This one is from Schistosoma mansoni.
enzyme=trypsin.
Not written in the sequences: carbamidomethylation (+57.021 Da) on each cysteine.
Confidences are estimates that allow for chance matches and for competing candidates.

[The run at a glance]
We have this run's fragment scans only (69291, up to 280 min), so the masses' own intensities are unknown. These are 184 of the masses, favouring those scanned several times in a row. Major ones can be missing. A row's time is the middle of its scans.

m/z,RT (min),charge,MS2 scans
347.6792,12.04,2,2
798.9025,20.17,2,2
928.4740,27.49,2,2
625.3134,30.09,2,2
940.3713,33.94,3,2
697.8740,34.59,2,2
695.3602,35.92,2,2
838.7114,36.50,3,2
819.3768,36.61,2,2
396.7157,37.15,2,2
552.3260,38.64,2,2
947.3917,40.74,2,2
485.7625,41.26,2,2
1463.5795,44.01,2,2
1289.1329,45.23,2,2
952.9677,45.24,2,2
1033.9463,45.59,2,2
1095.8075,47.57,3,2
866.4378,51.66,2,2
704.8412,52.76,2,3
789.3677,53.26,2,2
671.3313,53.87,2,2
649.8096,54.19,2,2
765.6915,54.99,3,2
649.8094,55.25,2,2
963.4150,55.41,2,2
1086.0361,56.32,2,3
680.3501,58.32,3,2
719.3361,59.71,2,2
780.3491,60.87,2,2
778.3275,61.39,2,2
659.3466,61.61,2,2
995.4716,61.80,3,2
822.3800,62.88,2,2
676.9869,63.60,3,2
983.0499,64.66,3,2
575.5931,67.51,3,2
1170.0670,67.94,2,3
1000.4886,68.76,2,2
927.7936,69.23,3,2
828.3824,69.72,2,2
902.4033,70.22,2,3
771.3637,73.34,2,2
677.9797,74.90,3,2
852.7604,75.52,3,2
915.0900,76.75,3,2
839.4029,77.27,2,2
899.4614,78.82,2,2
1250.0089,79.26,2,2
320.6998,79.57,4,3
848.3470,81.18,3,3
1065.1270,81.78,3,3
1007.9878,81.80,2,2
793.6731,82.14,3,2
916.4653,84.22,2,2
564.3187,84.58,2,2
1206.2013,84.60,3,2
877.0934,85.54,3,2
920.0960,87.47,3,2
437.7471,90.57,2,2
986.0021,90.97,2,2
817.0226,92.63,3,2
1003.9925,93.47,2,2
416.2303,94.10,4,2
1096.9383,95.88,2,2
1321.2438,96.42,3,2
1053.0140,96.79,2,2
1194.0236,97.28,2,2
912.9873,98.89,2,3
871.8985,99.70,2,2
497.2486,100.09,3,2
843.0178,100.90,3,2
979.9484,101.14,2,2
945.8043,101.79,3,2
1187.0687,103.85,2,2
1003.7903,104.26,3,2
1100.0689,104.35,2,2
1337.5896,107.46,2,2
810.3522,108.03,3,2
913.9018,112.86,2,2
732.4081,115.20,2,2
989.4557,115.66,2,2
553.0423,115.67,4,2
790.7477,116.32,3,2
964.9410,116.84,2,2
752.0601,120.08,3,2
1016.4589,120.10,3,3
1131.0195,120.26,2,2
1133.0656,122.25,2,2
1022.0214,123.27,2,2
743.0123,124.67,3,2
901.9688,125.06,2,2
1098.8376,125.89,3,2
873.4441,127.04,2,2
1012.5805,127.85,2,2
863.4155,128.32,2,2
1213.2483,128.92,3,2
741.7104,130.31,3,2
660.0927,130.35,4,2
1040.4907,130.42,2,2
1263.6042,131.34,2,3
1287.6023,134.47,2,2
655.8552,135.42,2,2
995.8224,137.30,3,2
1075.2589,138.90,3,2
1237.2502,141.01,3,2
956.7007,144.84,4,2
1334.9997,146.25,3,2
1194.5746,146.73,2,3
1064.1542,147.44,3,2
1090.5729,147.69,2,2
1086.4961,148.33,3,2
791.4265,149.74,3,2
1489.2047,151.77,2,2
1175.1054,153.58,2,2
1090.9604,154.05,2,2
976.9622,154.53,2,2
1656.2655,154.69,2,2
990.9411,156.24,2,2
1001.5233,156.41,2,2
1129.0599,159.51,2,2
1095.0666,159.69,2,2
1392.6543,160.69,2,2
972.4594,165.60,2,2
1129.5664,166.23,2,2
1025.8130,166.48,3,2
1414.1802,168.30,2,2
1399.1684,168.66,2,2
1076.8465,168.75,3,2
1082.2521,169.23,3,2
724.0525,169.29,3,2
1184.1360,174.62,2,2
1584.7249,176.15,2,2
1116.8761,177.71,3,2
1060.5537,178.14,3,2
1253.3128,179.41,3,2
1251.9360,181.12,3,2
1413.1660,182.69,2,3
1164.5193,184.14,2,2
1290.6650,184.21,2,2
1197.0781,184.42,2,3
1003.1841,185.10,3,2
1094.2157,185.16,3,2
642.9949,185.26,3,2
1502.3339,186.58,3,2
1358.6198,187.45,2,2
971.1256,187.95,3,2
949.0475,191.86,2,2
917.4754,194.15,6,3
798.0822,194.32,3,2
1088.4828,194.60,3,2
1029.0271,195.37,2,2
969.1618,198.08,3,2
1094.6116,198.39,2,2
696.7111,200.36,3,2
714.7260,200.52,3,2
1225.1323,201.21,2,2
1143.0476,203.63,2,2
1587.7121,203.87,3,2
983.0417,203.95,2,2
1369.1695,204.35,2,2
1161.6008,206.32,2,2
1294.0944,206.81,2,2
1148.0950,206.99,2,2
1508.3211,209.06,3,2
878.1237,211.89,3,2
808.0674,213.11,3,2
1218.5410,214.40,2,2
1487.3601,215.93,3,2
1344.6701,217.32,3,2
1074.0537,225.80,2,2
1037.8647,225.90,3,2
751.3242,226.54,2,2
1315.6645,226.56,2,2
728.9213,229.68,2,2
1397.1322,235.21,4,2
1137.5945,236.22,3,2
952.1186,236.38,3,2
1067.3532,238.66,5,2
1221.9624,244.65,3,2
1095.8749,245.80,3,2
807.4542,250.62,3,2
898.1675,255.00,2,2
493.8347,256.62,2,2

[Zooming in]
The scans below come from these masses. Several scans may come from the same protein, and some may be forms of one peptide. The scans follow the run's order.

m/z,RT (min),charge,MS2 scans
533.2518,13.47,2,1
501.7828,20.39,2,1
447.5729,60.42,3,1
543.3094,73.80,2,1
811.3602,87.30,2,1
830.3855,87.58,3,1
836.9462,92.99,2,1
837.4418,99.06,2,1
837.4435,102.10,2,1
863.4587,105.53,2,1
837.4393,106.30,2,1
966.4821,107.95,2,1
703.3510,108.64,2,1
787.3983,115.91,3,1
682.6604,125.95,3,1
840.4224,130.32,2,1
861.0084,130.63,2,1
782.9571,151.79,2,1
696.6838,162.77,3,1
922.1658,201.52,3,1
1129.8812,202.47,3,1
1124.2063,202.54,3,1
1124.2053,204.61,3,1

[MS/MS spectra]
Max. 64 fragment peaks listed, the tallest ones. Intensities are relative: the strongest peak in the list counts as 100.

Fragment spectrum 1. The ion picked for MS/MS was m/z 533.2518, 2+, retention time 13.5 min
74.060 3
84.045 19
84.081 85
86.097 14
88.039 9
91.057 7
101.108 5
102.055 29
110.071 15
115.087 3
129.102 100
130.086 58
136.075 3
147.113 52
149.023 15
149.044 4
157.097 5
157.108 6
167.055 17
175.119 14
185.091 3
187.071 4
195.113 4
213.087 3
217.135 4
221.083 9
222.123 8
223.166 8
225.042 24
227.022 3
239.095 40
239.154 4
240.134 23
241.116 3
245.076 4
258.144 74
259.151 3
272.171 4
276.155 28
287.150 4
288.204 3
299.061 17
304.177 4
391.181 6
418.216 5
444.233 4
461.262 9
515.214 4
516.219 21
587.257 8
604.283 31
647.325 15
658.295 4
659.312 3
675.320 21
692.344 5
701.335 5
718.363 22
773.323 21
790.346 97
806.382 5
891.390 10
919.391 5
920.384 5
Fragment matches: 147.113 [y1 +K]; 276.155 [y2 +E]; 391.181 [y3 +D]; 304.177 [b2 +RF]; 418.216 [b3 +N]; 604.283 [b5 +DA]; 675.320 [b6 +A]; 790.346 [b7 +D]; 919.391 [b8 +E]; 129.102 [y1-H2O]; 130.086 [y1-NH3]; 258.144 [y2-H2O]; 891.390 [y8-H2O]; 287.150 [b2-NH3]; 516.219 [b4-NH3]; 587.257 [b5-NH3]; 658.295 [b6-NH3]; 773.323 [b7-NH3]; 647.325 [a6]; 187.071 [int(DA)]; 245.076 [int(DE)]; 84.045 [imm E-H2O]; 84.081 [imm K-NH3]; 88.039 [imm D]; 101.108 [imm K]; 102.055 [imm E]
Candidate peptides: {"RFNDAADEK": "99%"}
Source protein: ATP synthase subunit alpha (G4VLJ0)

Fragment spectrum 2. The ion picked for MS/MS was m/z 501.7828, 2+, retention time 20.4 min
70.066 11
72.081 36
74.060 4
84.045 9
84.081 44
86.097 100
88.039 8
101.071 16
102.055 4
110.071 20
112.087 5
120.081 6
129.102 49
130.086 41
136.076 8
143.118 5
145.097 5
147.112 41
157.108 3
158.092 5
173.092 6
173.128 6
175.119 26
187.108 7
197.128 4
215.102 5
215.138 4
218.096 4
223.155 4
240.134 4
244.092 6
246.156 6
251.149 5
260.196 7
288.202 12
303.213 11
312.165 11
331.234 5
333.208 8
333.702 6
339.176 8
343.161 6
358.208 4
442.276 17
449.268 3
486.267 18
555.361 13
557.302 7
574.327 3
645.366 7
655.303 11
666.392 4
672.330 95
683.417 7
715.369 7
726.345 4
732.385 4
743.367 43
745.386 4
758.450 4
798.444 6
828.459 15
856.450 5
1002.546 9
Fragment matches: 147.112 [y1 +K]; 260.196 [y2 +I]; 331.234 [y3 +A]; 486.267 [b4]; 557.302 [b5 +A]; 672.330 [b6 +D]; 743.367 [b7 +A]; 856.450 [b8 +I]; 129.102 [y1-H2O]; 130.086 [y1-NH3]; 655.303 [b6-NH3]; 726.345 [b7-NH3]; 715.369 [a7]; 828.459 [a8]; 197.128 [int(LT-H2O)]; 215.138 [int(LT)]; 74.060 [imm T]; 84.081 [imm K-NH3]; 86.097 [imm L/I]; 88.039 [imm D]; 112.087 [imm R-NH3]
Candidate peptides: {"RLTDADAIK": "99%"}
Source protein: ATP synthase subunit alpha (G4VLJ0)

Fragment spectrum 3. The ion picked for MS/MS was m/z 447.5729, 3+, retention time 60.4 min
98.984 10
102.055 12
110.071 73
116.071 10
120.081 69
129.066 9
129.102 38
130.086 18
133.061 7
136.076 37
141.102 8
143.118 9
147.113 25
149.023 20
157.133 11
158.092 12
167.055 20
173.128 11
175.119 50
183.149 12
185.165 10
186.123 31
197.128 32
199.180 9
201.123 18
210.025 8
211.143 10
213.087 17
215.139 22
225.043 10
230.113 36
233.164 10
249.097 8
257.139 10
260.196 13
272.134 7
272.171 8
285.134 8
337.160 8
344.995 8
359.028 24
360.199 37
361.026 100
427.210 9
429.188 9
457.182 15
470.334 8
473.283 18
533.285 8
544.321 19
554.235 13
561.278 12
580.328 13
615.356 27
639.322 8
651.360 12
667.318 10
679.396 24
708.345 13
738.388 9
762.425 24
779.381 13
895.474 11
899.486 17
Fragment matches: 175.119 [y1 +R]; 360.199 [y3 +AN]; 473.283 [y4 +I]; 544.321 [y5 +A]; 615.356 [y6 +A]; 762.425 [y7 +F]; 899.486 [y8 +H]; 158.092 [y1-NH3]; 272.134 [y2-NH3]; 561.278 [b5-H2O]; 708.345 [b6-H2O]; 779.381 [b7-H2O]; 102.055 [a1]; 215.139 [a2]; 337.160 [int(AQH)]; 427.210 [int(HFAA)]; 110.071 [imm H]; 120.081 [imm F]
Candidate peptides: {"ELAQHFAAIANR": "99%"}
Source protein: Late endosomal/lysosomal adaptor and MAPK and MTOR activator 4 (G4V5W4)

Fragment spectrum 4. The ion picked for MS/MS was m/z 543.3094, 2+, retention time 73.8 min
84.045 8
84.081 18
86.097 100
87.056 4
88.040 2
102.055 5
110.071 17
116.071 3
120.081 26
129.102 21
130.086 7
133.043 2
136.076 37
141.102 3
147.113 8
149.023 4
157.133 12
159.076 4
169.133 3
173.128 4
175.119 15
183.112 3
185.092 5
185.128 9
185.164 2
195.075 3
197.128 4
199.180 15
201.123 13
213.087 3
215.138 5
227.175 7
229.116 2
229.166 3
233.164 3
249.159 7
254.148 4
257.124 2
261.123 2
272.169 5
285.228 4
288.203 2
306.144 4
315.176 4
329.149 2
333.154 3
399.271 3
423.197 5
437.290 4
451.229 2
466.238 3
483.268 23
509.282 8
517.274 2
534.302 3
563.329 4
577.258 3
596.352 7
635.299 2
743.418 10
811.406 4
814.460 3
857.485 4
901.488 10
Fragment matches: 175.119 [y1 +R]; 272.169 [y2 +P]; 483.268 [y4 +PN]; 596.352 [y5 +I]; 743.418 [y6 +F]; 901.488 [y8 +SA]; 185.128 [b2 +LA]; 466.238 [y4-NH3]; 254.148 [b3-H2O]; 157.133 [a2]; 534.302 [precursor-H2O 2+]; 159.076 [int(AS)]; 306.144 [int(SAF)]; 86.097 [imm L/I]; 87.056 [imm N]; 120.081 [imm F]
Candidate peptides: {"LASAFIPNPR": "99%"}
Source protein: Protein YIPF (A0A5K4EZY3)

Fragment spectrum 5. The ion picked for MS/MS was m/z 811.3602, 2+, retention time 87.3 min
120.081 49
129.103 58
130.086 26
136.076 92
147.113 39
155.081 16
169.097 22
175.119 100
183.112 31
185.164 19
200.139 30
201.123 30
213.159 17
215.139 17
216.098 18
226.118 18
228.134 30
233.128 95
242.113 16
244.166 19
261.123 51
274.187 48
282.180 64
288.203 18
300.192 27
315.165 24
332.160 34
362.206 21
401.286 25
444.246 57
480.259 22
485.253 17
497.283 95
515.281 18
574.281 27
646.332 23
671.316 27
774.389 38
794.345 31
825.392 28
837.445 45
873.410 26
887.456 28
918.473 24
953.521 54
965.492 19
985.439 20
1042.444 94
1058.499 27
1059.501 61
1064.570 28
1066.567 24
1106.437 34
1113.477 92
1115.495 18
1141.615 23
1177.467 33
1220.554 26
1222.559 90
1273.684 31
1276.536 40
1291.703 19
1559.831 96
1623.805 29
Fragment matches: 175.119 [y1 +R]; 485.253 [y3 +YF]; 671.316 [y5 +GE]; 1106.437 [y9]; 1177.467 [y10 +A]; 282.180 [b3 +LAP]; 825.392 [y7-CH4SO]; 1042.444 [y9-CH4SO]; 1113.477 [y10-CH4SO]; 1276.536 [y11-CH4SO]; 120.081 [imm F]; 136.076 [imm Y]
Candidate peptides: {"LAPYAGCAM[+15.9949]GEYFR": "85%", "anything else": "15%"}
Source protein: ATP synthase subunit alpha (G4VLJ0)

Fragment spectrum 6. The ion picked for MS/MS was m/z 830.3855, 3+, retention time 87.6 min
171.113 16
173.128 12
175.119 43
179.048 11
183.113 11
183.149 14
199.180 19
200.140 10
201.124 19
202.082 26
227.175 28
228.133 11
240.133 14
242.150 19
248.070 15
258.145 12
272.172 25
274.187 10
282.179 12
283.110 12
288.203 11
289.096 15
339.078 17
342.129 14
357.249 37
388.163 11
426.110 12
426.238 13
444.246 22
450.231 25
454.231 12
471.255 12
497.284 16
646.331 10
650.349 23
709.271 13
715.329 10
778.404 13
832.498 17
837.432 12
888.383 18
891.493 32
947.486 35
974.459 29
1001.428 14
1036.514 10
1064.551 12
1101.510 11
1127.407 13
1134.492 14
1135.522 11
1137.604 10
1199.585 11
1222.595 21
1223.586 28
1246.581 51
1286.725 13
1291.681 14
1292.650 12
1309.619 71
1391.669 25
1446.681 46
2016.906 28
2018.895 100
Fragment matches: 175.119 [y1 +R]; 450.231 [y4 +SST]; 650.349 [y6 +SI]; 778.404 [y7 +Q]; 891.493 [y8 +L]; 1222.595 [y11 +SED]; 1309.619 [y12 +S]; 1446.681 [y13 +H]; 171.113 [b2 +GL]; 258.145 [b3 +S]; 471.255 [b5 +NV]; 715.329 [y13-NH3 2+]; 240.133 [b3-H2O]; 454.231 [b5-NH3]; 342.129 [int(PED)]
Candidate peptides: {"GLSNVPEDTEHSSEDLQSISSTR with an M+1 precursor": "99%"}
Source protein: Receptor expression-enhancing protein (A0A5K4EBL0)

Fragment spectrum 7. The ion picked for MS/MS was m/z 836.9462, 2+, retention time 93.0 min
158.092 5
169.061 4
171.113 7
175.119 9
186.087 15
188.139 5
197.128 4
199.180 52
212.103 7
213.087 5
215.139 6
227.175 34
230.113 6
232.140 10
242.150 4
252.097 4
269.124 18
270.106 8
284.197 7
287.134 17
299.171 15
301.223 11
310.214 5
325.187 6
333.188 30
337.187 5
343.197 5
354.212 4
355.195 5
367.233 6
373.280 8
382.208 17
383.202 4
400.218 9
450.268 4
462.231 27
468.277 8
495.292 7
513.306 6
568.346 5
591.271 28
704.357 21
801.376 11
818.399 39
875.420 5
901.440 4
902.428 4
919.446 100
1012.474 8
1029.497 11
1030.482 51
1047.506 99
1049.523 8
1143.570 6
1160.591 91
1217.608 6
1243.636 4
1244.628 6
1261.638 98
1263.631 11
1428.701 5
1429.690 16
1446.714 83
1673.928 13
Fragment matches: 175.119 [y1 +R]; 232.140 [y2 +G]; 333.188 [y3 +T]; 462.231 [y4 +E]; 591.271 [y5 +E]; 704.357 [y6 +L]; 818.399 [y7 +N]; 919.446 [y8 +T]; 1047.506 [y9 +Q]; 1160.591 [y10 +L]; 1261.638 [y11 +T]; 1446.714 [y13 +GQ]; 227.175 [b2 +IL]; 284.197 [b3 +G]; 513.306 [b5 +QT]; 158.092 [y1-NH3]; 801.376 [y7-NH3]; 901.440 [y8-H2O]; 902.428 [y8-NH3]; 1029.497 [y9-H2O]; 1030.482 [y9-NH3]; 1143.570 [y10-NH3]; 1243.636 [y11-H2O]; 1428.701 [y13-H2O]; 1429.690 [y13-NH3]; 495.292 [b5-H2O]; 199.180 [a2]; 171.113 [int(LG)]; 186.087 [int(GQ)]; 197.128 [int(TL-H2O)]; 212.103 [int(QT-H2O)]; 215.139 [int(TL)]; 230.113 [int(QT)]; 242.150 [int(LQ)]; 269.124 [int(GQT-H2O)]; 287.134 [int(GQT)]; 299.171 [int(LGQ)]; 325.187 [int(QTL-H2O)]; 343.197 [int(QTL)]; 400.218 [int(LGQT)]
Candidate peptides: {"ILGQTLQTNLEETGR": "99%"}
Source protein: ATP synthase subunit alpha (G4VLJ0)

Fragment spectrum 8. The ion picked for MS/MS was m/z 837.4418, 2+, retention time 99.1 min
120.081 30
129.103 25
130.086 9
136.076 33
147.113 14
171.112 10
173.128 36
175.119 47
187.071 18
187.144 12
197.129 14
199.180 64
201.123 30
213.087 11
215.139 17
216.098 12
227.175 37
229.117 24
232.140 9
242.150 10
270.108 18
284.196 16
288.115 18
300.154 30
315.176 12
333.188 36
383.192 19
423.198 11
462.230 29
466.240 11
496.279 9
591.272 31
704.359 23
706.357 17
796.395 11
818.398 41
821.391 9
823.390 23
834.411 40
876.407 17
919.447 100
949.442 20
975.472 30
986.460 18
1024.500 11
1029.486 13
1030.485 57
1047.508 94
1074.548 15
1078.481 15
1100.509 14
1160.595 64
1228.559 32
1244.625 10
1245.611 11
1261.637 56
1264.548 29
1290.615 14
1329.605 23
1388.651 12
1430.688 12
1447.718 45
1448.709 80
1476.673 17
Compared with scan 7, the neutral mass is about 0.99 Da heavier. Shared peaks include that scan's y4, y5, y6, y7, y8, y9, y10 and y11.
Fragment matches: 175.119 [y1 +R]; 232.140 [y2 +G]; 333.188 [y3 +T]; 462.230 [y4 +E]; 591.272 [y5 +E]; 704.359 [y6 +L]; 818.398 [y7 +N]; 919.447 [y8 +T]; 1047.508 [y9 +Q]; 1160.595 [y10 +L]; 1261.637 [y11 +T]; 227.175 [b2 +IL]; 284.196 [b3 +G]; 315.176 [y3-H2O]; 1029.486 [y9-H2O]; 1030.485 [y9-NH3]; 1430.688 [y13-NH3]; 496.279 [b5-H2O]; 199.180 [a2]; 171.112 [int(LG)]; 187.071 [int(GQ[+0.9840])]; 187.144 [int(TL-CO)]; 197.129 [int(TL-H2O)]; 215.139 [int(TL)]; 216.098 [int(TN)]; 242.150 [int(LQ)]; 300.154 [int(LGQ[+0.9840])]
Candidate peptides: {"ILGQ[+0.9840]TLQTNLEETGR": "90%", "ILGQTLQTNLEETGR with an M+1 precursor": "5%"}
Deamidation and a 13C precursor both add about 1 Da.
Source protein: ATP synthase subunit alpha (G4VLJ0)

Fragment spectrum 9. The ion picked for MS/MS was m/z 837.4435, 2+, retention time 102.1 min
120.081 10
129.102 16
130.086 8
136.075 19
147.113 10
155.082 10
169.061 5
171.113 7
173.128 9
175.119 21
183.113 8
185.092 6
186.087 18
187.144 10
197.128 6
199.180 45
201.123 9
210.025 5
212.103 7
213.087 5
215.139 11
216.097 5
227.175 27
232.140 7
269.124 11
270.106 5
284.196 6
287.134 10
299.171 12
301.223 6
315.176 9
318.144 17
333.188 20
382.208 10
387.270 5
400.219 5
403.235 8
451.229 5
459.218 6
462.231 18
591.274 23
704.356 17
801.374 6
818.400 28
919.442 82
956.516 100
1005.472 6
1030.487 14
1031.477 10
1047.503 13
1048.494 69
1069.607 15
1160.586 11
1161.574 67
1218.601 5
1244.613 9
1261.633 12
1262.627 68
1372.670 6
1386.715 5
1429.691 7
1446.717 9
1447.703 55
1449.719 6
Same precursor as scan 8, but 3 min later. A modification may sit on another residue here, which would move the fragments between the two sites. The peaks in common include that scan's y1, y2, y3, y4, y5, y6, y7 and y8.
Fragment matches: 175.119 [y1 +R]; 232.140 [y2 +G]; 333.188 [y3 +T]; 462.231 [y4 +E]; 591.274 [y5 +E]; 704.356 [y6 +L]; 818.400 [y7 +N]; 919.442 [y8 +T]; 1048.494 [y9 +Q[+0.9840]]; 1161.574 [y10 +L]; 1262.627 [y11 +T]; 1447.703 [y13 +GQ]; 227.175 [b2 +IL]; 284.196 [b3 +G]; 315.176 [y3-H2O]; 801.374 [y7-NH3]; 451.229 [y8-H2O 2+]; 1030.487 [y9-H2O]; 1244.613 [y11-H2O]; 1372.670 [y12-H2O]; 1429.691 [y13-H2O]; 199.180 [a2]; 171.113 [int(LG)]; 186.087 [int(GQ)]; 187.144 [int(TL-CO)]; 197.128 [int(TL-H2O)]; 215.139 [int(TL)]; 216.097 [int(TN)]; 269.124 [int(GQT-H2O)]; 287.134 [int(GQT)]; 299.171 [int(LGQ)]; 400.219 [int(LGQT)]
Candidate peptides: {"ILGQTLQ[+0.9840]TNLEETGR": "95%"}
Source protein: ATP synthase subunit alpha (G4VLJ0)

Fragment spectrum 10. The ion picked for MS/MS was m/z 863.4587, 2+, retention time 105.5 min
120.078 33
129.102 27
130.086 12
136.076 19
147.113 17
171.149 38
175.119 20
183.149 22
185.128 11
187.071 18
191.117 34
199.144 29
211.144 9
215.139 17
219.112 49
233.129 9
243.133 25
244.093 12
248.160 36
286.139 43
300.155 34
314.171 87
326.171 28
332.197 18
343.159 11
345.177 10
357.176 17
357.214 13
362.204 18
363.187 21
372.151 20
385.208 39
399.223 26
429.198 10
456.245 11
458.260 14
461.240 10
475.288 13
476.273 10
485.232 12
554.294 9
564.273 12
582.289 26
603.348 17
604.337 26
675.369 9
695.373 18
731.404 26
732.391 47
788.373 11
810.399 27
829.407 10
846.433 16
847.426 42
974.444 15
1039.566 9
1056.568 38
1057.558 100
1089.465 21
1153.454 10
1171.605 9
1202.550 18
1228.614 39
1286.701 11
Fragment matches: 147.113 [y1 +K]; 248.160 [y2 +T]; 363.187 [y3 +N[+0.9840]]; 476.273 [y4 +I]; 604.337 [y6 +GA]; 675.369 [y7 +A]; 732.391 [y8 +G]; 847.426 [y9 +D]; 1057.558 [y11 +PI]; 1171.605 [y12 +N]; 1228.614 [y13 +G]; 199.144 [b2 +VV]; 314.171 [b3 +D]; 385.208 [b4 +A]; 129.102 [y1-H2O]; 130.086 [y1-NH3]; 345.177 [y3-H2O]; 458.260 [y4-H2O]; 829.407 [y9-H2O]; 171.149 [a2]; 357.214 [a4]; 183.149 [int(PI-CO)]; 185.128 [int(AL)]; 187.071 [int(DA)]; 211.144 [int(PI)]; 244.093 [int(DGA)]; 286.139 [int(VDA)]; 300.155 [int(DAL)]; 326.171 [int(PID)]; 357.176 [int(DALG)]; 399.223 [int(VDAL)]
Candidate peptides: {"VVDALGNPIDGAGAIN[+0.9840]TK": "80%", "VVDALGN[+0.9840]PIDGAGAINTK": "10%"}
Localization is not certain.
Source protein: ATP synthase subunit alpha (G4VLJ0)

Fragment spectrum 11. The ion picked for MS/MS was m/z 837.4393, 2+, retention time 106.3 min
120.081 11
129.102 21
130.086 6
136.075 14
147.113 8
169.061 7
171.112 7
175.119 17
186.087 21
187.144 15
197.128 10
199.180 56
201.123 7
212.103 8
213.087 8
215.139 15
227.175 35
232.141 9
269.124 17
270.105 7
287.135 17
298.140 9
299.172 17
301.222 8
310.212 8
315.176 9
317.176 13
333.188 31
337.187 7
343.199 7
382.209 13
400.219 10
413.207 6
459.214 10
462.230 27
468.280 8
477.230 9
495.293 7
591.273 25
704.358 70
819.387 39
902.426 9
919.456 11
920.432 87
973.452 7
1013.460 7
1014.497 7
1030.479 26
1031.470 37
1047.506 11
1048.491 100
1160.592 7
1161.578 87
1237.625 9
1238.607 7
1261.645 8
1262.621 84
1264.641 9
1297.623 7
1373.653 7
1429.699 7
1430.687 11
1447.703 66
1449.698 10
The same precursor as scan 8, but 7 min later. A modification may sit on another residue here, which would move the fragments between the two sites. Recurring here: that scan's b2, y1, y2, y3, y4, y5 and y6.
Fragment matches: 175.119 [y1 +R]; 232.141 [y2 +G]; 333.188 [y3 +T]; 462.230 [y4 +E]; 591.273 [y5 +E]; 704.358 [y6 +L]; 819.387 [y7 +N[+0.9840]]; 920.432 [y8 +T]; 1048.491 [y9 +Q]; 1161.578 [y10 +L]; 1262.621 [y11 +T]; 1447.703 [y13 +GQ]; 227.175 [b2 +IL]; 315.176 [y3-H2O]; 902.426 [y8-H2O]; 1030.479 [y9-H2O]; 1031.470 [y9-NH3]; 1373.653 [y12-NH3]; 1429.699 [y13-H2O]; 1430.687 [y13-NH3]; 495.293 [b5-H2O]; 199.180 [a2]; 171.112 [int(LG)]; 186.087 [int(GQ)]; 187.144 [int(TL-CO)]; 197.128 [int(TL-H2O)]; 215.139 [int(TL)]; 269.124 [int(GQT-H2O)]; 287.135 [int(GQT)]; 299.172 [int(LGQ)]; 343.199 [int(QTL)]; 400.219 [int(LGQT)]
Candidate peptides: {"ILGQTLQTN[+0.9840]LEETGR": "99%"}
Source protein: ATP synthase subunit alpha (G4VLJ0)

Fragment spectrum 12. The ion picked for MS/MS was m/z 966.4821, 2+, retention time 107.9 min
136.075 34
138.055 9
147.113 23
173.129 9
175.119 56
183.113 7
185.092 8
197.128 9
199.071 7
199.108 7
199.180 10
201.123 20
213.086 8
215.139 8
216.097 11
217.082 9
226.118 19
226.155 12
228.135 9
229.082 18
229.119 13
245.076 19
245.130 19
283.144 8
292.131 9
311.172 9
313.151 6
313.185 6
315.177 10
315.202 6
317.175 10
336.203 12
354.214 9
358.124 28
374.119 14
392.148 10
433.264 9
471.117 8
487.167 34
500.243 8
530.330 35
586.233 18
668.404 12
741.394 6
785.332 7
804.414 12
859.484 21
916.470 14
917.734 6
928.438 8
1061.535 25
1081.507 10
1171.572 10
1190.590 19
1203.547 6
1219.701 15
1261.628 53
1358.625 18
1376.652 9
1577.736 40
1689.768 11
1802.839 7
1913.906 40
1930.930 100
Fragment matches: 175.119 [y1 +R]; 530.330 [y4 +LLE]; 859.484 [y7 +LTD]; 1190.590 [y10 +ESD]; 1261.628 [y11 +A]; 1376.652 [y12 +D]; 1577.736 [y14 +SN]; 1802.839 [y16 +PQ]; 226.155 [b2 +KP]; 354.214 [b3 +Q]; 336.203 [b3-H2O]; 1930.930 [precursor]; 313.151 [int(PQS)]
Candidate peptides: {"KPQSNDAESDLTDLLER with an M+1 precursor": "90%"}
Source protein: Protein YIPF (A0A5K4EZY3)

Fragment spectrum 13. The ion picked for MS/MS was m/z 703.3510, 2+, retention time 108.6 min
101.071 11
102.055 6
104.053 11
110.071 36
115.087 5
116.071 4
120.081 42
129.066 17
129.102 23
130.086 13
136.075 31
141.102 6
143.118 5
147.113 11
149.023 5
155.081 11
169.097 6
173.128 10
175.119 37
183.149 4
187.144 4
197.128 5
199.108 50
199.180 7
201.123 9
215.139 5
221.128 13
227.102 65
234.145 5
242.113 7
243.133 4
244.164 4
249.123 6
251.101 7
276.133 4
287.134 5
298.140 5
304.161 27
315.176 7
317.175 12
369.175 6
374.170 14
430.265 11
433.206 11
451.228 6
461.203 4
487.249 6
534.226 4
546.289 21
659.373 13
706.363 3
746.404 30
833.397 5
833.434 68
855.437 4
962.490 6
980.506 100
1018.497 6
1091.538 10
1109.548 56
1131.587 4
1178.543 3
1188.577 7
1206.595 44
Fragment matches: 175.119 [y1 +R]; 304.161 [y2 +E]; 433.206 [y3 +E]; 546.289 [y4 +L]; 659.373 [y5 +I]; 746.404 [y6 +S]; 833.434 [y7 +S]; 980.506 [y8 +F]; 1109.548 [y9 +E]; 1206.595 [y10 +P]; 129.066 [b2 +AG]; 287.134 [y2-NH3]; 962.490 [y8-H2O]; 1091.538 [y9-H2O]; 1188.577 [y10-H2O]; 101.071 [a2]; 141.102 [int(AP-CO)]; 169.097 [int(AP)]; 173.128 [int(SI-CO)]; 199.108 [int(PE-CO)]; 201.123 [int(SI)]; 215.139 [int(LE-CO)]; 227.102 [int(PE)]; 243.133 [int(LE)]; 298.140 [int(APE)]; 374.170 [int(PEF)]; 461.203 [int(PEFS)]; 102.055 [imm E]; 120.081 [imm F]
Candidate peptides: {"AGAPEFSSILEER": "99%"}
Source protein: ATP synthase subunit alpha (G4VLJ0)

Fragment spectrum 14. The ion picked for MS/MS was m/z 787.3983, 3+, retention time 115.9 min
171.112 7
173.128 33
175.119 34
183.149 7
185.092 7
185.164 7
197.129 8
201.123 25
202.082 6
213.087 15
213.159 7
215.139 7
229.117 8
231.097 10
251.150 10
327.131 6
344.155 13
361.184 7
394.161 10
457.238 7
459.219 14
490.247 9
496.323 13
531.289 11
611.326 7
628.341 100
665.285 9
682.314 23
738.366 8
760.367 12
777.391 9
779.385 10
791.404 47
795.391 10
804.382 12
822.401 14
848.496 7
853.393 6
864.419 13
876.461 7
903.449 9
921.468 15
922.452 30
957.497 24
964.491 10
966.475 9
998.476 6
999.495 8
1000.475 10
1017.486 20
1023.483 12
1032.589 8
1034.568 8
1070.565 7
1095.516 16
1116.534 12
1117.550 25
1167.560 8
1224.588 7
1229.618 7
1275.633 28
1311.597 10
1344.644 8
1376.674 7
Fragment matches: 496.323 [y4]; 682.314 [b6]; 795.391 [b7 +I]; 1116.534 [b10 +SYA]; 848.496 [y7-NH3]; 665.285 [b6-NH3]; 777.391 [b7-H2O]; 864.419 [b8-H2O]; 183.149 [a2]
Candidate peptides: {"LPDNQNISYADTYQQLHLVK": "60%", "anything else": "40%"}
Source protein: Late endosomal/lysosomal adaptor and MAPK and MTOR activator 4 (G4V5W4), if the peptide is right

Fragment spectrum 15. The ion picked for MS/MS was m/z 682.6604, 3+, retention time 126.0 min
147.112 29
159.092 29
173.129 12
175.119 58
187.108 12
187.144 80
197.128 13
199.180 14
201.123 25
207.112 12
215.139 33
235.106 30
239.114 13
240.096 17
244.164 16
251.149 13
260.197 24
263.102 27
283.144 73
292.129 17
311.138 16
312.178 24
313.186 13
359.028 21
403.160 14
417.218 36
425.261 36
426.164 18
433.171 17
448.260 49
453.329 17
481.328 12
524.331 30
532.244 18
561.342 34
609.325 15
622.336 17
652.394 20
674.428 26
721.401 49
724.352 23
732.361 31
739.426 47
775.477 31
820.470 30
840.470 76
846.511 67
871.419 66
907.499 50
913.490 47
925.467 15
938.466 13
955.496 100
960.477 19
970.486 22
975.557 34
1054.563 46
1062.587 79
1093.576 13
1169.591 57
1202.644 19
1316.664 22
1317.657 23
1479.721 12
Fragment matches: 175.119 [y1 +R]; 312.178 [y2 +H]; 425.261 [y3 +L]; 524.331 [y4 +V]; 652.394 [y5 +Q]; 739.426 [y6 +S]; 840.470 [y7 +T]; 955.496 [y8 +D]; 1054.563 [y9 +V]; 1169.591 [y10 +D]; 1316.664 [y11 +F]; 1479.721 [y12 +Y]; 311.138 [b2 +FY]; 938.466 [y8-NH3]; 283.144 [a2]; 426.164 [int(YFD)]; 1317.657 [y11 M+1]
Candidate peptides: {"FYQQYFDVDTSQVLHR": "99%"}
Source protein: Protein YIPF (A0A5K4EZY3)
Likely also present: VGM[+15.9949]SEATLLGMLK, 2+, precursor 683.36. Ions: 147.112 [y1]; 260.197 [y2]; 448.260 [y4]; 561.342 [y5]; 674.428 [y6]; 775.477 [y7]; 846.511 [y8]; 975.557 [y9]; 1062.587 [y10]

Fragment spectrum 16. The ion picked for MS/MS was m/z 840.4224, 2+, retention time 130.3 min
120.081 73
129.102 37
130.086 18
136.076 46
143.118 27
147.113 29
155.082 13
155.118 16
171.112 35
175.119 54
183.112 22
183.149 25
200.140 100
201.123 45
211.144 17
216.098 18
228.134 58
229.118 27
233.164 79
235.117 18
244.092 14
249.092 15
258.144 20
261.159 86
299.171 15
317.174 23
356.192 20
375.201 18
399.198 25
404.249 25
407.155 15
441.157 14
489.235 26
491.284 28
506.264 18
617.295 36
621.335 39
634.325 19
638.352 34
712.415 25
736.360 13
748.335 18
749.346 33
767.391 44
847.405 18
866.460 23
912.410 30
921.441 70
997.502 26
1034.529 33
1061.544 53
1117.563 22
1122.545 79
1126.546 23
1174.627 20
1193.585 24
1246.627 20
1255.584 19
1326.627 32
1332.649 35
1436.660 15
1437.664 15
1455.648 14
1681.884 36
Fragment matches: 175.119 [y1 +R]; 621.335 [y5]; 736.360 [y6 +D]; 921.441 [y8 +GQ]; 1034.529 [y9 +L]; 171.112 [b2 +AV]; 1117.563 [y10-CH4SO]; 1332.649 [y13-CH4SO]; 143.118 [a2]; 120.081 [imm F]
Candidate peptides: {"AVLSGAM[+15.9949]LGQDFLADR": "90%"}
Source protein: Receptor expression-enhancing protein (A0A5K4EBL0)
Likely also present: NIQAEEMVEFSSGLK, 2+, precursor 841.40. Ions: 147.113 [y1]; 228.134 [b2]; 356.192 [b3]; 404.249 [y4]; 491.284 [y5]; 638.352 [y6]; 767.391 [y7]; 866.460 [y8]; 997.502 [y9]; 1126.546 [y10]; 1255.584 [y11]; 1326.627 [y12]

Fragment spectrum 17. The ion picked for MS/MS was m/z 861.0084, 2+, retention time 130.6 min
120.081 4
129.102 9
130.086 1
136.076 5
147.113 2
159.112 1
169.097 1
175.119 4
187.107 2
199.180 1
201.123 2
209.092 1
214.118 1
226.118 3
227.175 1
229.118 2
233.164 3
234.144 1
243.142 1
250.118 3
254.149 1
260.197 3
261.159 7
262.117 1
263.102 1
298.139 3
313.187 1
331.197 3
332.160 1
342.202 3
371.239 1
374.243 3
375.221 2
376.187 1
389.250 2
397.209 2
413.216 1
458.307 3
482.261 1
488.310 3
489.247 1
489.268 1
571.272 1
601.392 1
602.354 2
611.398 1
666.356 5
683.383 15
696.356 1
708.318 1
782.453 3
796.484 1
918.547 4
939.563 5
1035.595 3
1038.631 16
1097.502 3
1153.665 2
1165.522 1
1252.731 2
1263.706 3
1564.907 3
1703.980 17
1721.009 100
Fragment matches: 175.119 [y1 +R]; 458.307 [y4 +LLG]; 939.563 [y9]; 1038.631 [y10 +V]; 1153.665 [y11 +D]; 1252.731 [y12 +V]; 1564.907 [y16]; 683.383 [b7]; 782.453 [b8 +V]; 1035.595 [b11 +PVG]; 1263.706 [b13 +VE]; 666.356 [b7-NH3]; 1721.009 [precursor]; 254.149 [int(PVG)]; 313.187 [int(AGAI)]; 342.202 [int(VEL)]; 482.261 [int(PVGVE)]
Candidate peptides: {"RAGAIVDVPVGVELLGR": "99%"}
Source protein: ATP synthase subunit alpha (G4VLJ0)

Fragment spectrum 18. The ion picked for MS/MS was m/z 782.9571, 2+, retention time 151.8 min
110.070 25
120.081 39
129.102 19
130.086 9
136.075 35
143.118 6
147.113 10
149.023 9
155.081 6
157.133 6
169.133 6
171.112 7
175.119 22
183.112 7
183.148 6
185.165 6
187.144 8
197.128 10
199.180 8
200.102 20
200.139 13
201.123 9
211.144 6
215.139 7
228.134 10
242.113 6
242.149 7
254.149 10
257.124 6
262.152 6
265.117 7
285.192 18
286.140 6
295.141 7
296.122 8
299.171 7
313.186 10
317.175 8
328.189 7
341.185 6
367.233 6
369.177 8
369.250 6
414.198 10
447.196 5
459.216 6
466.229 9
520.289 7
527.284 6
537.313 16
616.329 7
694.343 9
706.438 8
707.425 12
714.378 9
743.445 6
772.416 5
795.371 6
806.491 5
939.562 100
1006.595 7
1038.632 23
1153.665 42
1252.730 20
Compared with scan 17, the neutral mass is about 156.10 Da lighter. Shared peaks include scan 17's y1, y9, y10, y11 and y12. Shifted by that mass: scan 17's b7 to 527.284 (b6 here).
Fragment matches: 175.119 [y1 +R]; 743.445 [y7]; 939.562 [y9 +PV]; 1038.632 [y10 +V]; 1153.665 [y11 +D]; 1252.730 [y12 +V]; 200.102 [b3 +AGA]; 313.186 [b4 +I]; 527.284 [b6 +VD]; 285.192 [a4]; 242.149 [int(GAI)]; 254.149 [int(PVG)]; 286.140 [int(GVE)]; 328.189 [int(IVD)]
Candidate peptides: {"AGAIVDVPVGVELLGR": "90%"}
Source protein: ATP synthase subunit alpha (G4VLJ0)

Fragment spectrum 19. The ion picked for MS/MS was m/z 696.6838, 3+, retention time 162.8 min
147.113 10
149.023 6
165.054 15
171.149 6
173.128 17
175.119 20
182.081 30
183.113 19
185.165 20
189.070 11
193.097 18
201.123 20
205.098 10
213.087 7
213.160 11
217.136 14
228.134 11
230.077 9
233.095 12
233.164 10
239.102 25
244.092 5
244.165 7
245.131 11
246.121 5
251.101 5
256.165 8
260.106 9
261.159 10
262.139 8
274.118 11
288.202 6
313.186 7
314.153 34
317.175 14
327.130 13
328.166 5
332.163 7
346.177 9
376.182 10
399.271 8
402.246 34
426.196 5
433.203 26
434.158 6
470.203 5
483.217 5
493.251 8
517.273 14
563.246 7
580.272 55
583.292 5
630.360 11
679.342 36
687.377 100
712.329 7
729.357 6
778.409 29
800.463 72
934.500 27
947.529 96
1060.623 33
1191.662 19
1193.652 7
Fragment matches: 147.113 [y1 +K]; 262.139 [y2 +D]; 376.182 [y3 +N]; 433.203 [y4 +G]; 580.272 [y5 +F]; 679.342 [y6 +V]; 778.409 [y7 +V]; 934.500 [y9 +GV]; 189.070 [b2 +GM]; 260.106 [b3 +A]; 729.357 [b7]; 563.246 [y5-NH3]; 470.203 [b5-NH3]; 583.292 [b6-NH3]; 712.329 [b7-NH3]; 256.165 [int(VGV)]; 327.130 [int(PDN)]; 426.196 [int(PDNV)]; 483.217 [int(PDNVG)]
Candidate peptides: {"GMALNLEPDNVGVVVFGNDK": "99%"}
Source protein: ATP synthase subunit alpha (G4VLJ0)

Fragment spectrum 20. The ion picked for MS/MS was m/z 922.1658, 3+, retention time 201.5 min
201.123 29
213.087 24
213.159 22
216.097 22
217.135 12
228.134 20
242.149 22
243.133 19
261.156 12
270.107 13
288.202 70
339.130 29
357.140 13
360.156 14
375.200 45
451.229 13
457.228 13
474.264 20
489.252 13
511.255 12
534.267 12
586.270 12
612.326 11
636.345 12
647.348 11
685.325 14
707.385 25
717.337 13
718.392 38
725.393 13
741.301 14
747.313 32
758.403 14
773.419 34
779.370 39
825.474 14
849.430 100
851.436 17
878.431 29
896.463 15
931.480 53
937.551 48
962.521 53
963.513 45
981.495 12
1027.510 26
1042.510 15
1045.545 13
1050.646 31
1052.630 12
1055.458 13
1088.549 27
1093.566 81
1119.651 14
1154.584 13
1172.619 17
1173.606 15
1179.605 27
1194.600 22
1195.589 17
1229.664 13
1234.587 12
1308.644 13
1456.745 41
Fragment matches: 261.156 [y2 +NK]; 375.200 [y3 +N]; 474.264 [y4 +V]; 773.419 [y7 +GEL]; 931.480 [y9 +SA]; 1172.619 [y11 +LQ]; 636.345 [y12 2+ +V]; 725.393 [b7]; 937.551 [b9 +LV]; 1050.646 [b10 +I]; 1042.510 [y10-NH3]; 849.430 [y17-NH3 2+]; 707.385 [b7-H2O]; 1119.651 [b11-H2O]; 216.097 [int(SAG)]; 270.107 [int(PDG)]; 357.140 [int(SPDG)]
Candidate peptides: {"LPGWLGTLVISPDGSVLQSAGELVNNK": "90%"}
Source protein: Late endosomal/lysosomal adaptor and MAPK and MTOR activator 4 (G4V5W4)

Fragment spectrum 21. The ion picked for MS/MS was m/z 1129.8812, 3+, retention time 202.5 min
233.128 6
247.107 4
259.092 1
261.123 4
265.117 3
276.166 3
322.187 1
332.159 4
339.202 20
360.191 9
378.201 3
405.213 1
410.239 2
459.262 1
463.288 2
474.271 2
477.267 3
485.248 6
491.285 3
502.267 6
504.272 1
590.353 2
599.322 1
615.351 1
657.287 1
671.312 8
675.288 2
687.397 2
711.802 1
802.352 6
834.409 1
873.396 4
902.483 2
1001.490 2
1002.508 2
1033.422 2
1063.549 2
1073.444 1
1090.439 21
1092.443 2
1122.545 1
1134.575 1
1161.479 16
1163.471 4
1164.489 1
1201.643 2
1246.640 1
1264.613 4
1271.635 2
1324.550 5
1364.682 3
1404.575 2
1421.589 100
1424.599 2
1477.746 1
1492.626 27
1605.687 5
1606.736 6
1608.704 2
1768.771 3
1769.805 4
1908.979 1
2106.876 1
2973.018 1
Fragment matches: 322.187 [y2 +FR]; 485.248 [y3 +Y]; 671.312 [y5 +GE]; 802.352 [y6 +M]; 873.396 [y7 +A]; 1033.422 [y8 +C]; 1090.439 [y9 +G]; 1161.479 [y10 +A]; 1324.550 [y11 +Y]; 1421.589 [y12 +P]; 1492.626 [y13 +A]; 1768.771 [y15 +YL]; 265.117 [b2 +YT]; 378.201 [b3 +I]; 491.285 [b4 +I]; 590.353 [b5 +V]; 1404.575 [y12-NH3]; 247.107 [b2-H2O]; 360.191 [b3-H2O]; 902.483 [b9-H2O]; 1246.640 [b13-H2O]; 463.288 [a4]; 233.128 [int(PY-CO)]; 261.123 [int(PY)]; 332.159 [int(APY)]; 405.213 [int(LQY)]
Candidate peptides: {"YTIIVSATASDAAP[+15.9949]LQYLAPYAGCAMGEYFR with an M+1 precursor": "99%"}
Source protein: ATP synthase subunit alpha (G4VLJ0)

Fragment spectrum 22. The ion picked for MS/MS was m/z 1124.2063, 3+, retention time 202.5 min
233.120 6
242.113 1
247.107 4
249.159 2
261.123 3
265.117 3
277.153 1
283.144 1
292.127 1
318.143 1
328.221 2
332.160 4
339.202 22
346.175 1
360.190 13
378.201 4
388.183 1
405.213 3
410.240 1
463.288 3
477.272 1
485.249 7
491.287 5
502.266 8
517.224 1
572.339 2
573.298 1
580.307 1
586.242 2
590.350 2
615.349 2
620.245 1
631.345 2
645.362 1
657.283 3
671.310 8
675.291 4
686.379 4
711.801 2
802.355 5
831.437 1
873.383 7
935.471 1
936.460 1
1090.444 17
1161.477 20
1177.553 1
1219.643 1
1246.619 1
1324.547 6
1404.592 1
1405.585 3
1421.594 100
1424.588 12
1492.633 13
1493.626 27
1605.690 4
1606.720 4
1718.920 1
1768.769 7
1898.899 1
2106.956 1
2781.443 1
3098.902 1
Fragment matches: 485.249 [y3 +YFR]; 671.310 [y5 +GE]; 802.355 [y6 +M]; 873.383 [y7 +A]; 517.224 [y8 2+ +C]; 1090.444 [y9 +G]; 1161.477 [y10 +A]; 1324.547 [y11 +Y]; 1421.594 [y12 +P]; 1492.633 [y13 +A]; 1605.690 [y14 +L]; 1768.769 [y15 +Y]; 2106.956 [y18 +PLQ]; 265.117 [b2 +YT]; 378.201 [b3 +I]; 491.287 [b4 +I]; 590.350 [b5 +V]; 1404.592 [y12-NH3]; 247.107 [b2-H2O]; 360.190 [b3-H2O]; 572.339 [b5-H2O]; 1246.619 [b13-H2O]; 463.288 [a4]; 249.159 [int(YL-CO)]; 261.123 [int(PY)]; 277.153 [int(YL)]; 292.127 [int(QY)]; 328.221 [int(TII)]; 332.160 [int(APY)]; 339.202 [int(PLQ)]; 405.213 [int(LQY)]; 410.240 [int(APLQ)]; 502.266 [int(PLQY)]; 615.349 [int(PLQYL)]; 620.245 [int(PYAGCA)]
Candidate peptides: {"YTIIVSATASDAAPLQYLAPYAGCAMGEYFR": "99%"}
Source protein: ATP synthase subunit alpha (G4VLJ0)

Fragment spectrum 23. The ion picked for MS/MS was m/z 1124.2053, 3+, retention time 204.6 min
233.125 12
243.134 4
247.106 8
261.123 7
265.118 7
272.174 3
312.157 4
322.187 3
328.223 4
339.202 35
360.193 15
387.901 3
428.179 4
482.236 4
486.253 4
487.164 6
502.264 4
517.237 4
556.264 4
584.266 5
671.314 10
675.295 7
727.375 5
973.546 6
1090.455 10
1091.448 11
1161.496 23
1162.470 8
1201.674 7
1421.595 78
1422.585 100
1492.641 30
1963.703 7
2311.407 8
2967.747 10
Same precursor as scan 22, but 2 min later. Recurring here: scan 22's b2, y5, y9, y10, y12 and y13.
Fragment matches: 322.187 [y2 +FR]; 243.134 [y3 2+ +Y]; 671.314 [y5 +GE]; 1090.455 [y9]; 1161.496 [y10 +A]; 1421.595 [y12 +PY]; 1492.641 [y13 +A]; 265.118 [b2 +YT]; 247.106 [b2-H2O]; 360.193 [b3-H2O]; 261.123 [int(PY)]; 328.223 [int(TII)]; 339.202 [int(PLQ)]; 502.264 [int(PLQY)]
Candidate peptides: {"YTIIVSATASDAAPLQYLAPYAGCAMGEYFR": "90%"}
Source protein: ATP synthase subunit alpha (G4VLJ0)

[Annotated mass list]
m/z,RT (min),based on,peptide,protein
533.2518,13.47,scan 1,RFNDAADEK,ATP synthase subunit alpha (G4VLJ0)
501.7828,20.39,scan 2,RLTDADAIK,ATP synthase subunit alpha (G4VLJ0)
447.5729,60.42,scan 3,ELAQHFAAIANR,Late endosomal/lysosomal adaptor and MAPK and MTOR activator 4 (G4V5W4)
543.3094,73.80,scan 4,LASAFIPNPR,Protein YIPF (A0A5K4EZY3)
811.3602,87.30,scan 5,LAPYAGCAM[+15.9949]GEYFR,ATP synthase subunit alpha (G4VLJ0)
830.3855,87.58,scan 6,GLSNVPEDTEHSSEDLQSISSTR with an M+1 precursor,Receptor expression-enhancing protein (A0A5K4EBL0)
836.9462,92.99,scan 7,ILGQTLQTNLEETGR,ATP synthase subunit alpha (G4VLJ0)
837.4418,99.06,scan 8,ILGQ[+0.9840]TLQTNLEETGR,ATP synthase subunit alpha (G4VLJ0)
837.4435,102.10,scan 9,ILGQTLQ[+0.9840]TNLEETGR,ATP synthase subunit alpha (G4VLJ0)
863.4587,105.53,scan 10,VVDALGNPIDGAGAIN[+0.9840]TK (site uncertain),ATP synthase subunit alpha (G4VLJ0)
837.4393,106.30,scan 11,ILGQTLQTN[+0.9840]LEETGR,ATP synthase subunit alpha (G4VLJ0)
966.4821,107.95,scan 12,KPQSNDAESDLTDLLER with an M+1 precursor,Protein YIPF (A0A5K4EZY3)
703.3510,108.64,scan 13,AGAPEFSSILEER,ATP synthase subunit alpha (G4VLJ0)
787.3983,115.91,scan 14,LPDNQNISYADTYQQLHLVK (uncertain),"Late endosomal/lysosomal adaptor and MAPK and MTOR activator 4 (G4V5W4), if the peptide is right"
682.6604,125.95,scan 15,FYQQYFDVDTSQVLHR,Protein YIPF (A0A5K4EZY3)
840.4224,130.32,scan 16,AVLSGAM[+15.9949]LGQDFLADR,Receptor expression-enhancing protein (A0A5K4EBL0)
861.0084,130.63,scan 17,RAGAIVDVPVGVELLGR,ATP synthase subunit alpha (G4VLJ0)
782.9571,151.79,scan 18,AGAIVDVPVGVELLGR,ATP synthase subunit alpha (G4VLJ0)
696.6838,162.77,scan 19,GMALNLEPDNVGVVVFGNDK,ATP synthase subunit alpha (G4VLJ0)
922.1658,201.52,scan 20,LPGWLGTLVISPDGSVLQSAGELVNNK,Late endosomal/lysosomal adaptor and MAPK and MTOR activator 4 (G4V5W4)
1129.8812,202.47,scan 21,YTIIVSATASDAAP[+15.9949]LQYLAPYAGCAMGEYFR with an M+1 precursor,ATP synthase subunit alpha (G4VLJ0)
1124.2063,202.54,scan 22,YTIIVSATASDAAPLQYLAPYAGCAMGEYFR,ATP synthase subunit alpha (G4VLJ0)
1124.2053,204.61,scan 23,YTIIVSATASDAAPLQYLAPYAGCAMGEYFR,ATP synthase subunit alpha (G4VLJ0)

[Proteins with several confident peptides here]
- Scans 1, 2, 5, 7, 8, 9, 10, 11, 13, 17, 18, 19, 21, 22 and 23: 10 peptides of ATP synthase subunit alpha (G4VLJ0). These scans cover residues 38-65, 96-115, 125-159, 223-231 and 254-293 of its 547 residues.
- Scans 3 and 20: 2 peptides of Late endosomal/lysosomal adaptor and MAPK and MTOR activator 4 (G4V5W4). These scans cover residues 19-57 of its 165 residues. Scan 14 may belong here too.
- Scans 4, 12 and 15: 3 peptides of Protein YIPF (A0A5K4EZY3). These scans cover residues 51-76 and 160-176 of its 318 residues.
- Scans 6 and 16: 2 peptides of Receptor expression-enhancing protein (A0A5K4EBL0). These scans cover residues 132-147 and 220-242 of its 307 residues.